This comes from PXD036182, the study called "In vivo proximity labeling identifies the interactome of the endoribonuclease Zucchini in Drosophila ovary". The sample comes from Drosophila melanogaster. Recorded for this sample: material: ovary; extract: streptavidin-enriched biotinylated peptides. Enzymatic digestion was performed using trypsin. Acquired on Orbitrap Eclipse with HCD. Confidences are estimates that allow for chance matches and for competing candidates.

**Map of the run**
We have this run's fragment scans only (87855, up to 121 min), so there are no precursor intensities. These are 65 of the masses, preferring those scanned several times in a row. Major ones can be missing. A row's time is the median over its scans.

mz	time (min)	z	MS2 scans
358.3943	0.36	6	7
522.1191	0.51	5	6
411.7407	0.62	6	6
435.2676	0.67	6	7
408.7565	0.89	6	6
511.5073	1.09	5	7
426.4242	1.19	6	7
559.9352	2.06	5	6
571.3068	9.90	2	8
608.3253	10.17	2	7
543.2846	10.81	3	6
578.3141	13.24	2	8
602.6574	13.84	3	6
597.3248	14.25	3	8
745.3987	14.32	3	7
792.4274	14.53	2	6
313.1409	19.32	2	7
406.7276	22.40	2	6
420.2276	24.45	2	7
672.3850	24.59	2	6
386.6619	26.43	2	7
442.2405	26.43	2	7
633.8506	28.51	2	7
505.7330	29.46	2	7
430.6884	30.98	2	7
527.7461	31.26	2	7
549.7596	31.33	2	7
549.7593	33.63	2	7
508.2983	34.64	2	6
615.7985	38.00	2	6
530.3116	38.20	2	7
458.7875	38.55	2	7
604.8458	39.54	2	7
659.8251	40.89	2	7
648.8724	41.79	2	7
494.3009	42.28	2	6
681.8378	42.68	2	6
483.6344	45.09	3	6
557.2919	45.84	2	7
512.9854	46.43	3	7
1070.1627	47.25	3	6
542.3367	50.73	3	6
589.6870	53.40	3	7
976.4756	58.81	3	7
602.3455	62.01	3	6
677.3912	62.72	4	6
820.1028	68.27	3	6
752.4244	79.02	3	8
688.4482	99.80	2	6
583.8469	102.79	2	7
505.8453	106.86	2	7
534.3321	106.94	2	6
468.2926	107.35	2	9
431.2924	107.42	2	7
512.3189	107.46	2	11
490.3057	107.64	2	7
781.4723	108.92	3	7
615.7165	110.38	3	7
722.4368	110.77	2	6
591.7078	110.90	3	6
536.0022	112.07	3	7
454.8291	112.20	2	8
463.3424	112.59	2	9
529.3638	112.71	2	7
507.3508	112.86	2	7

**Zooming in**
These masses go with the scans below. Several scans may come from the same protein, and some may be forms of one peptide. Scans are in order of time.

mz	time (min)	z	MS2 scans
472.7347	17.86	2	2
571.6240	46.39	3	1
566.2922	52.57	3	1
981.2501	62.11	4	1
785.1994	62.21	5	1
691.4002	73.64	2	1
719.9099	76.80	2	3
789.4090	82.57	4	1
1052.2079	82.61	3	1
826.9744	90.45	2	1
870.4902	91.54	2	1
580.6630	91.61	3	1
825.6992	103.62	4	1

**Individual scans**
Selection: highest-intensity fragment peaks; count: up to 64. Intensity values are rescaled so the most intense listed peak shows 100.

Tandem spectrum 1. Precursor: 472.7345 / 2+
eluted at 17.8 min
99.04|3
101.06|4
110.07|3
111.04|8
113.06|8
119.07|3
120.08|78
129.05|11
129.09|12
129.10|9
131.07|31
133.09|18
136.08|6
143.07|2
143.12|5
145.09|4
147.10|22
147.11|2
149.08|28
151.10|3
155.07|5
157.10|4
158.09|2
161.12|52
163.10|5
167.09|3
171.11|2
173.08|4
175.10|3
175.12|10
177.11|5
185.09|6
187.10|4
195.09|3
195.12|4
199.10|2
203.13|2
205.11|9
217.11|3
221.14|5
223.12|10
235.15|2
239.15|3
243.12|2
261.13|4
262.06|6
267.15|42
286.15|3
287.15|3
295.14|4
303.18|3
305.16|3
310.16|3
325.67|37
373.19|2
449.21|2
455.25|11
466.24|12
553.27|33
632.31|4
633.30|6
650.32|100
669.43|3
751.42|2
Peak identities: y5 650.32; immonium F 120.08; a2 267.15; y5++ 325.67; y4 553.27; y3 466.24; y1 175.12; immonium Y 136.08; y5-NH3 633.30; internal PS 185.09; y5-H2O 632.31; b2 295.14; internal PS-CO 157.10; y2 303.18; y2-NH3 286.15; y1-NH3 158.09; y3-NH3 449.21
Suggested sequence: FFPSYQR
Certainty: 99%
From: Trans-1,2-dihydrobenzene-1,2-diol dehydrogenase (Dmel\CG3609, Q9VQB4)

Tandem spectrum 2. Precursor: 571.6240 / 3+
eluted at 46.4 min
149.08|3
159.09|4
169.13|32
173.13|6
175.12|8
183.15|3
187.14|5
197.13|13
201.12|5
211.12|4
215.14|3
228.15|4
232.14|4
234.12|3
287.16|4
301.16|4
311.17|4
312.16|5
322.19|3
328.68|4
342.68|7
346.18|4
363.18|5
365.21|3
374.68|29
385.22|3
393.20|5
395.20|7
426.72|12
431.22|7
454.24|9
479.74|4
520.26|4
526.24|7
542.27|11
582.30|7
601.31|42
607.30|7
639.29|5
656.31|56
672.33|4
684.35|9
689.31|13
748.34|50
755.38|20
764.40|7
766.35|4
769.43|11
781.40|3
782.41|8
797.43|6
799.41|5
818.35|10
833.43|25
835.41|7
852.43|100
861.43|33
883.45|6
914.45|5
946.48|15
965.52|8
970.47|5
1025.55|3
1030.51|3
Peak identities: y7 852.43; y5 656.31; b6 748.34; b5 601.31; b7 861.43; internal PV-CO 169.13; b6++ 374.68; a7 833.43; y6 755.38; internal PV 197.13; y7++ 426.72; y4 542.27; b4 454.24; b6-CH4SO 684.35; y1 175.12; y8 965.52; y7-NH3 835.41; b7++ 431.22; y3 395.20; b7-CH4SO 797.43; y5-NH3 639.29; b2 228.15; y2 232.14; b2-NH3 211.12; b8++ 479.74; b5++ 301.16; internal PVN 311.17
Suggested sequence: ARPEFM[Oxidation]LPVNFYGR
Certainty: 99%
From: Glycogen phosphorylase (Glyp, Q9XTL9)

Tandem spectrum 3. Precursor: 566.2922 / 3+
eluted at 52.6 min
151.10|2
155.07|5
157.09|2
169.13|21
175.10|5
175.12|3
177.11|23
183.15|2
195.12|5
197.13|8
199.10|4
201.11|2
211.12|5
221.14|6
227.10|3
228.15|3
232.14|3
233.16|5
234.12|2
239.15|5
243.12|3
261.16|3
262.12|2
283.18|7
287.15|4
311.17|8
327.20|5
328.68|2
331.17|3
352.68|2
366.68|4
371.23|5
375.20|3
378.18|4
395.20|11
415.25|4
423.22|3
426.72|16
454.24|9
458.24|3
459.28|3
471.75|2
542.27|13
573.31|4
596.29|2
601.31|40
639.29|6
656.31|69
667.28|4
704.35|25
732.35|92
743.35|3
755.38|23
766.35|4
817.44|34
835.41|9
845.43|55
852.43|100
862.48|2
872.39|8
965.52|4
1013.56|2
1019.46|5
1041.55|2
Relative to scan 2, the neutral mass is about 16.00 Da lighter. Shared peaks include scan 2's y2, y3, y4, y5, y6, y7, y7++ and y8. Moved by the same mass, divided by the ion's charge: that scan's b6 to 732.35, b6++ to 366.68, b7 to 845.43, b7++ to 423.22, b8++ to 471.75.
Peak identities: y7 852.43; b6 732.35; y5 656.31; b7 845.43; b5 601.31; a7 817.44; a6 704.35; y6 755.38; internal PV-CO 169.13; y7++ 426.72; y4 542.27; y3 395.20; b4 454.24; y7-NH3 835.41; internal PV 197.13; internal PVN 311.17; y5-NH3 639.29; b2-NH3 211.12; a5 573.31; b6++ 366.68; y8 965.52; y3-NH3 378.18; b2 228.15; b7++ 423.22; y1 175.12; internal PE 227.10; y2 232.14; internal PVNF 458.24; b8++ 471.75; b9 1041.55; internal NF-CO 234.12; internal NF 262.12; a9 1013.56
Suggested sequence: ARPEFMLPVNFYGR
Certainty: 99%
From: Glycogen phosphorylase (Glyp, Q9XTL9)
Further peaks fit a co-eluting peptide: IFEFFGMNK/2 at m/z 566.78, with b2 261.16; y5 596.29; y6 743.35; y7 872.39; y8 1019.46

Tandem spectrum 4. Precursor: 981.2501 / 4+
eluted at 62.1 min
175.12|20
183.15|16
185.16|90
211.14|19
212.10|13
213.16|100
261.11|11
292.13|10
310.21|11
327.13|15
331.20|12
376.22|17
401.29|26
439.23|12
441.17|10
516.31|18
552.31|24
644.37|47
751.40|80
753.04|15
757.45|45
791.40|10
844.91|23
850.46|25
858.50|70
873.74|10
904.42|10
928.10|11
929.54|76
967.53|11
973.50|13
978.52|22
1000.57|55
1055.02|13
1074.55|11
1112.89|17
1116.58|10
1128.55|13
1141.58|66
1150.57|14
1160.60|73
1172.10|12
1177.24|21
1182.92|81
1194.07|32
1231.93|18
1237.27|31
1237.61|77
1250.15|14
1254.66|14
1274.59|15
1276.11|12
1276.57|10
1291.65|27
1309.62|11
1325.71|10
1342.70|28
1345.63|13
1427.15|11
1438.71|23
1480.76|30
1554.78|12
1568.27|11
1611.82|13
Peak identities: b2 213.16; a2 185.16; y29+++ 1182.92; y30+++ isotope 1237.61; y8 929.54; y10 1160.60; y7 858.50; y9 1000.57; y5 644.37; y6 757.45; y30+++ 1237.27; y11 1291.65; y3 401.29; y12 1438.71; y1 175.12; y4 516.31; b3 376.22; internal PND 327.13; y28+++ 1150.57; internal PN 212.10; internal PNDN 441.17
Suggested sequence: VLYPNDNFFEGKELRLKQEYFMC[Carbamidomethyl]AATLQDIIR
Certainty: 90%
From: Glycogen phosphorylase (Glyp, Q9XTL9)

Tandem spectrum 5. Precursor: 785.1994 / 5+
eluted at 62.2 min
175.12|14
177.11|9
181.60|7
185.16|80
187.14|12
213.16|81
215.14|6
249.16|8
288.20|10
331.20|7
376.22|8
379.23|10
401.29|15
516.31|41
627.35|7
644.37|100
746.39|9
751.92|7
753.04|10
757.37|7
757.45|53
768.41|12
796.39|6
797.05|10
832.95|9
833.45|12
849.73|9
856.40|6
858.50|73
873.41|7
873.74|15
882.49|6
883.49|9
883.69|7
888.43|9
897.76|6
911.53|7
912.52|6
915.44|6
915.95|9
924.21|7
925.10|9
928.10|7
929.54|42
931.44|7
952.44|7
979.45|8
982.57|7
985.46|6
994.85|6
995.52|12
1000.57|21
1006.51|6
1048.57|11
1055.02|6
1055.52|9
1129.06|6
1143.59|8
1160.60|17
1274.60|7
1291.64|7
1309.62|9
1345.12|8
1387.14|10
Same neutral mass as scan 4, in a different charge state and at about the same time. Shared peaks include that scan's y4, y5, y6, y7, y8, y9, y10 and y11.
Peak identities: y5 644.37; b2 213.16; a2 185.16; y7 858.50; y6 757.45; y8 929.54; y4 516.31; y9 1000.57; y10 1160.60; y3 401.29; y1 175.12; internal TL-CO 187.14; y6++ 379.23; y2 288.20; b3 376.22; y9-H2O 982.57; y11 1291.64; y5-NH3 627.35; y8-H2O 911.53; y8-NH3 912.52; internal TL 215.14
Suggested sequence: VLYPNDNFFEGKELRLKQEYFMC[Carbamidomethyl]AATLQDIIR
Certainty: 90%
From: Glycogen phosphorylase (Glyp, Q9XTL9)

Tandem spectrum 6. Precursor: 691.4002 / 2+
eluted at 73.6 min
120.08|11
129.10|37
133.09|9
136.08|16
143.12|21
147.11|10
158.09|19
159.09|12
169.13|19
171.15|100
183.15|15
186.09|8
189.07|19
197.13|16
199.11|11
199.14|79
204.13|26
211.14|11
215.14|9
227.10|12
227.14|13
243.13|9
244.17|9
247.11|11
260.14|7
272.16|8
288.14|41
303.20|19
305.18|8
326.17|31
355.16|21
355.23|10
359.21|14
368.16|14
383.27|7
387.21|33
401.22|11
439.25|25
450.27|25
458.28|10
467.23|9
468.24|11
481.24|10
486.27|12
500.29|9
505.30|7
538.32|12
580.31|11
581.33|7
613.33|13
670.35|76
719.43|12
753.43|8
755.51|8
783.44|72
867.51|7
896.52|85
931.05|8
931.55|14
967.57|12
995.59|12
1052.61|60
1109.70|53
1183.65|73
Peak identities: a2 171.15; y8 896.52; b2 199.14; y6 670.35; y11 1183.65; y7 783.44; y10 1052.61; internal VMG 288.14; y1-H2O 129.10; b4 387.21; y2 204.13; y4 450.27; y3 303.20; internal MG 189.07; immonium Y 136.08; internal GYF 368.16; a4 359.21; y5 613.33; y9 995.59; b5 486.27; immonium F 120.08; internal MGVI 401.22; internal LGYF 481.24; y1 147.11; a5 458.28; internal GYFV 467.23; internal GVIL 383.27
Suggested sequence: VVMGVILGYFVGK
Certainty: 99%
From: OCIA domain-containing protein 1 (asrij, Q9W1X9)

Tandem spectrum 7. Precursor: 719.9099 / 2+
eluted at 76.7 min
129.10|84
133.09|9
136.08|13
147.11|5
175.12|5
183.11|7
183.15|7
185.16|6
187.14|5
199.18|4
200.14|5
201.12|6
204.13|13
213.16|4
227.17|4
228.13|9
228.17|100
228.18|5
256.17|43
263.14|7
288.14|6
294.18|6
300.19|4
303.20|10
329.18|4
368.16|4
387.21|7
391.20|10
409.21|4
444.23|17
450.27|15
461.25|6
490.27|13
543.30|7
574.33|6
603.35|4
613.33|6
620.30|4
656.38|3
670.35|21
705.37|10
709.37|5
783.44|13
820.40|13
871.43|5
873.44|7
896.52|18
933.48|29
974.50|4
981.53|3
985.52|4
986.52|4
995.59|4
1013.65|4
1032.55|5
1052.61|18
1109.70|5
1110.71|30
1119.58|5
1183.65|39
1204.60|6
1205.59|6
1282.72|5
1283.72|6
Against scan 6, the neutral mass is about 57.02 Da heavier. Shared peaks include that scan's y4, y5, y6, y7, y8, y9, y10 and y11. Moved by the same mass: that scan's b2 to 256.17, b4 to 444.23, b5 to 543.30.
Peak identities: a2 228.17; a1 129.10; b2 256.17; y11 1183.65; y6 670.35; y10 1052.61; y8 896.52; b4 444.23; y4 450.27; y7 783.44; y2 204.13; immonium Y 136.08; y3 303.20; b3 387.21; b5 543.30; y5 613.33; internal VMG 288.14; y12 isotope 1283.72; internal VI-CO 185.16; y1 147.11; y12 1282.72; internal IL 227.17; internal VI 213.16; y9 995.59; internal IL-CO 199.18; internal GYF 368.16; b6 656.38
Suggested sequence: [Carbamidomethyl]-VVMGVILGYFVGK
Certainty: 85%
From: OCIA domain-containing protein 1 (asrij, Q9W1X9)

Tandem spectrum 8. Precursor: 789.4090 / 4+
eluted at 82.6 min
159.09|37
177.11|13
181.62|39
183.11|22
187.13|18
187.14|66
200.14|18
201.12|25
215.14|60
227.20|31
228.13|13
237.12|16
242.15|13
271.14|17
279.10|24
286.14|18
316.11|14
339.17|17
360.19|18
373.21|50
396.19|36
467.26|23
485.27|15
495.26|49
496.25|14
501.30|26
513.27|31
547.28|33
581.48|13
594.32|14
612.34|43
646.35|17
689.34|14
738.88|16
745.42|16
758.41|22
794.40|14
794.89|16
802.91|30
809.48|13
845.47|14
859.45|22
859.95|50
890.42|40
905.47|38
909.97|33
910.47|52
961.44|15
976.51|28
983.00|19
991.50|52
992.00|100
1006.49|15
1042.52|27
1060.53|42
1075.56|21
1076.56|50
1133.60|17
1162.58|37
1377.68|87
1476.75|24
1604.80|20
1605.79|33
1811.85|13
Peak identities: y16++ isotope 992.00; y11 1377.68; a2 215.14; y15++ isotope 910.47; y16++ 991.50; y18++ 1076.56; y3 373.21; b6-H2O 495.26; b7 612.34; b11 1060.53; b9 890.42; y7 905.47; y9 1162.58; immonium W 159.09; b5-H2O 396.19; y15++ 909.97; y13 isotope 1605.79; b6 513.27; y13++ 802.91; y8 976.51; b11-H2O 1042.52; y4 501.30; y12 1476.75; internal YD 279.10; y14++ 859.45; y6 758.41; y13 1604.80; y16-NH3++ 983.00; internal DLG 286.14; internal QV-CO 200.14; b4-H2O 339.17; internal GGGV 271.14; y12++ 738.88; a6 485.27; y11++ 689.34; y13-NH3++ 794.40; b7-H2O 594.32; y4-H2O++ 242.15; internal QV 228.13
Suggested sequence: ELGGGVVYDLGIYTIQVSQWAFQEKPEK
Certainty: 99%
From: Trans-1,2-dihydrobenzene-1,2-diol dehydrogenase (Dmel\CG3609, Q9VQB4)

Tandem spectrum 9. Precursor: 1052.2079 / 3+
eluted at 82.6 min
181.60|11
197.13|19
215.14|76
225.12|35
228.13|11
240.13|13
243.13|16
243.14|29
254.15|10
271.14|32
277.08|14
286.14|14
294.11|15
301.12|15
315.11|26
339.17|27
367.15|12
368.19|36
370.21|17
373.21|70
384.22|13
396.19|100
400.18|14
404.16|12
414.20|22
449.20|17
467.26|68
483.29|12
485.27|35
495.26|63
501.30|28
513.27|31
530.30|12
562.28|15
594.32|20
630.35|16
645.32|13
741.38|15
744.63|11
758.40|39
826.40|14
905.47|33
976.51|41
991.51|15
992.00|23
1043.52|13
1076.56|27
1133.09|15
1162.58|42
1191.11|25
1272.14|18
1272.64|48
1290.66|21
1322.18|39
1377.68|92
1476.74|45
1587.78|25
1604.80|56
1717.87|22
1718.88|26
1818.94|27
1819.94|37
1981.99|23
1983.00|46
Same neutral mass as scan 8, in a different charge state and at about the same time. Recurring here: scan 8's y7, y8, y9, y11, y12, y13, y16++ and y18++.
Peak identities: b5-H2O 396.19; y11 1377.68; a2 215.14; y3 373.21; b6-H2O 495.26; y13 1604.80; y10-H2O 1272.64; y16 isotope 1983.00; y12 1476.74; y9 1162.58; y8 976.51; y6 758.40; y15 isotope 1819.94; a6 485.27; b2-H2O 225.12; y7 905.47; internal GGGV 271.14; b6 513.27; y4 501.30; b4-H2O 339.17; y15 1818.94; y18++ 1076.56; y14 isotope 1718.88; y13-NH3 1587.78; y16++ isotope 992.00; y16 1981.99; y14 1717.87; b5 414.20; y10 1290.66; b7-H2O 594.32; y21++ 1272.14; internal YDLG 449.20; y5 630.35; b2 243.13; y16++ 991.51; y19++ 1133.09; y6-NH3 741.38; internal DLG 286.14; y4-H2O 483.29; internal QV 228.13
Suggested sequence: ELGGGVVYDLGIYTIQVSQWAFQEKPEK
Certainty: 99%
From: Trans-1,2-dihydrobenzene-1,2-diol dehydrogenase (Dmel\CG3609, Q9VQB4)

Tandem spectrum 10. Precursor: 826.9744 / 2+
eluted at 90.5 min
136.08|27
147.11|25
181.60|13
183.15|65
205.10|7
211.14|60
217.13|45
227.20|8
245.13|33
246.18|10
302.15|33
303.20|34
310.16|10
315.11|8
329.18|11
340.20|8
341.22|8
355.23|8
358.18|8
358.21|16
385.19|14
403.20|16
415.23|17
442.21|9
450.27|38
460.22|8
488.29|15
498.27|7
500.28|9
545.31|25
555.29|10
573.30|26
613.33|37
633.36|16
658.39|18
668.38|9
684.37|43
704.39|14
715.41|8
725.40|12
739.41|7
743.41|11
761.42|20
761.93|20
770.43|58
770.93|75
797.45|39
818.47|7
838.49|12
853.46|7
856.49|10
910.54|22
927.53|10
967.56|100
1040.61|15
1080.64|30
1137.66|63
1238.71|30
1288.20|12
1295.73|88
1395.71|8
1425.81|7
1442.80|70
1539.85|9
Peak identities: y9 967.56; y13 1295.73; y15++ isotope 770.93; y14 1442.80; a2 183.15; y11 1137.66; b2 211.14; y15++ 770.43; internal PF-CO 217.13; y6 684.37; y7 797.45; y4 450.27; y5 613.33; y3 303.20; internal PF 245.13; internal PFG 302.15; y10 1080.64; y12 1238.71; immonium Y 136.08; b6 573.30; y1 147.11; a6 545.31; y8 910.54; y15-H2O++ isotope 761.93; y15-H2O++ 761.42; b4 415.23; internal PFGT 403.20; b3 358.21; b11 1040.61; b9-H2O 838.49; b8-H2O 725.40; b8 743.41; internal GTGL 329.18; y2 246.18; b9 856.49; b6-H2O 555.29; y15 1539.85; b7-H2O 668.38; a8 715.41; internal PFGTG 460.22; internal GLGL 341.22; internal GLLA 355.23; b3-H2O 340.20; b5-H2O 498.27; internal FG 205.10
Suggested sequence: LPFGTGLGLLAYFGVK
Certainty: 99%
From: OCIA domain-containing protein 1 (asrij, Q9W1X9)

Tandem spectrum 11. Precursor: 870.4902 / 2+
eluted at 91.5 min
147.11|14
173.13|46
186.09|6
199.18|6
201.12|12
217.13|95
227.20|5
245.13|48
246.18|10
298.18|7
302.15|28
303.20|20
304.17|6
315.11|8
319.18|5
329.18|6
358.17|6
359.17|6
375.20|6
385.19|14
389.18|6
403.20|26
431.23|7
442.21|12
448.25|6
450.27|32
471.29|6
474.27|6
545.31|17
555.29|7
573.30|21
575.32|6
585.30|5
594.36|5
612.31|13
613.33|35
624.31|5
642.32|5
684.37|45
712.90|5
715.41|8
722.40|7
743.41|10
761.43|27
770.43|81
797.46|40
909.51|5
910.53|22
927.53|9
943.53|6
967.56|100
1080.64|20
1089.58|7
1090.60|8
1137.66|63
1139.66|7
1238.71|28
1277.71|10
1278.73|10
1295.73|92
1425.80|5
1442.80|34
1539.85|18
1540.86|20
Compared with scan 10, this peptide measures about 87.03 Da heavier. Recurring here: scan 10's y9, y10, y11, y12, y13, y14, y15 and y15++. Moved by the same mass: scan 10's b2 to 298.18 (b3 here), b9 to 943.53 (b10 here).
Peak identities: y9 967.56; internal PF-CO 217.13; y13 1295.73; y15++ 770.43; y11 1137.66; internal PF 245.13; a2 173.13; y6 684.37; y7 797.46; y5 613.33; y14 1442.80; y4 450.27; internal PFG 302.15; y12 1238.71; y15-H2O++ 761.43; internal PFGT 403.20; y8 910.53; internal PFGTGL 573.30; y15 isotope 1540.86; y3 303.20; y10 1080.64; y15 1539.85; y1 147.11; b2 201.12; y2 246.18; b3 298.18; internal FGV 304.17; internal GTGL 329.18; b10 943.53; b6-H2O 585.30; y14-H2O++ 712.90; b7-H2O 642.32
Suggested sequence: SLPFGTGLGLLAYFGVK
Certainty: 99%
From: OCIA domain-containing protein 1 (asrij, Q9W1X9)

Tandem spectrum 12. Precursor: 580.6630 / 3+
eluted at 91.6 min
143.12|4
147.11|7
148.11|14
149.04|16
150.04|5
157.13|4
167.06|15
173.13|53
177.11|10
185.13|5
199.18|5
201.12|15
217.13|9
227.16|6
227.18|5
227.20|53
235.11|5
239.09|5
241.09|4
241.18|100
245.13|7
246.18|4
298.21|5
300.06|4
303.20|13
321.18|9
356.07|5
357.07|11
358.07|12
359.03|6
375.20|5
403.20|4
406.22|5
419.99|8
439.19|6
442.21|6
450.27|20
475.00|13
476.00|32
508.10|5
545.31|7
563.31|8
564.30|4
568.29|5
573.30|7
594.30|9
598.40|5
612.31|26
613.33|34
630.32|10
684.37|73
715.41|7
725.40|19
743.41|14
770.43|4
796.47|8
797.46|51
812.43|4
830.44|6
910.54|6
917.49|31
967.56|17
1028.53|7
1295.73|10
The same neutral mass as scan 11, at another charge and at about the same time. The peaks in common include scan 11's y4, y5, y6, y7, y8, y9, y13 and y15++.
Peak identities: y6 684.37; a2 173.13; y7 797.46; y5 613.33; y4 450.27; y9 967.56; b2 201.12; y3 303.20; y13 1295.73; y1 147.11; internal PFGTGL 573.30; internal AYFG 439.19; b9 830.44; y8 910.54; internal LLA 298.21; y15++ 770.43; b9-H2O 812.43; y2 246.18; internal PFGT 403.20
Suggested sequence: SLPFGTGLGLLAYFGVK
Certainty: 99%
From: OCIA domain-containing protein 1 (asrij, Q9W1X9)

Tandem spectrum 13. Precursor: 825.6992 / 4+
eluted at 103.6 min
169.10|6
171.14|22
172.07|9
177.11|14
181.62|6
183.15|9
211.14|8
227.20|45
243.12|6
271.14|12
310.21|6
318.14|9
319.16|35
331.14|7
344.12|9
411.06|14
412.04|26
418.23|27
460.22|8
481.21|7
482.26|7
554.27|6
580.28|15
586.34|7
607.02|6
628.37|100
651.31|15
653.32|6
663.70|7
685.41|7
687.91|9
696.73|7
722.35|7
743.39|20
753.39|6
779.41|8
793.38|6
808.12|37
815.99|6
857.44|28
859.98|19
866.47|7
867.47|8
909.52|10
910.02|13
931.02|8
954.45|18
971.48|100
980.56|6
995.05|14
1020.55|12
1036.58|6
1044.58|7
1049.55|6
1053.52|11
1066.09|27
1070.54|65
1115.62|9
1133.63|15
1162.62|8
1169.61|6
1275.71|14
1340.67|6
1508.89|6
Peak identities: y6 628.37; y9 971.48; y10 1070.54; y3 319.16; y8 857.44; b20++ 1066.09; y4 418.23; y7 743.39; y9-NH3 954.45; internal PGYYV 580.28; internal PGYYVA 651.31; b12 1275.71; internal VGN 271.14; y10-NH3 1053.52; internal PI-CO 183.15; b21++ 1115.62; internal GN 172.07; internal PGY 318.14; internal NND 344.12; b11 1162.62; b17++ 931.02; b5 460.22; internal PI 211.14; internal PGYY 481.21; internal PIVGD 482.26; b7 722.35; internal C[Carbamidomethyl]AV 331.14; internal PIV 310.21; y13 1340.67; b18++ 980.56; internal AP 169.10; b8 793.38; y11 1169.61; b10 1049.55
Suggested sequence: AAPGYYVAKQIIKLIC[Carbamidomethyl]AVGNVVNNDPIVGDK
Certainty: 99%
From: Glycogen phosphorylase (Glyp, Q9XTL9)

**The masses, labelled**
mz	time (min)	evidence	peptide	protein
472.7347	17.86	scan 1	FFPSYQR	Trans-1,2-dihydrobenzene-1,2-diol dehydrogenase (Q9VQB4)
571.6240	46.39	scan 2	ARPEFM[Oxidation]LPVNFYGR	Glyp
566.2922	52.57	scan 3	ARPEFMLPVNFYGR	Glyp
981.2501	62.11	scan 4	VLYPNDNFFEGKELRLKQEYFMC[Carbamidomethyl]AATLQDIIR	Glyp
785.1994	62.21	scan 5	VLYPNDNFFEGKELRLKQEYFMC[Carbamidomethyl]AATLQDIIR	Glyp
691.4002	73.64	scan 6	VVMGVILGYFVGK	asrij
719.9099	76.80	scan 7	[Carbamidomethyl]-VVMGVILGYFVGK	asrij
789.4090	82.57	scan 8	ELGGGVVYDLGIYTIQVSQWAFQEKPEK	Trans-1,2-dihydrobenzene-1,2-diol dehydrogenase (Q9VQB4)
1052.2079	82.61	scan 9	ELGGGVVYDLGIYTIQVSQWAFQEKPEK	Trans-1,2-dihydrobenzene-1,2-diol dehydrogenase (Q9VQB4)
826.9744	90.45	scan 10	LPFGTGLGLLAYFGVK	asrij
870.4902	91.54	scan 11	SLPFGTGLGLLAYFGVK	asrij
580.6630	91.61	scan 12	SLPFGTGLGLLAYFGVK	asrij
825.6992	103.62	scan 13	AAPGYYVAKQIIKLIC[Carbamidomethyl]AVGNVVNNDPIVGDK	Glyp

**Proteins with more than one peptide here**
- Scans 1, 8 and 9: 2 peptides of Trans-1,2-dihydrobenzene-1,2-diol dehydrogenase (Dmel\CG3609, Q9VQB4). These scans cover residues 130-136 and 170-197 of its 335 residues.
- Scans 2, 3, 4, 5 and 13: 3 peptides of Glycogen phosphorylase (Glyp, Q9XTL9). These scans cover residues 193-206, 279-310 and 610-640 of its 844 residues.
- Scans 6, 7, 10, 11 and 12: 3 peptides of OCIA domain-containing protein 1 (asrij, Q9W1X9). These scans cover residues 45-61 and 77-89 of its 257 residues.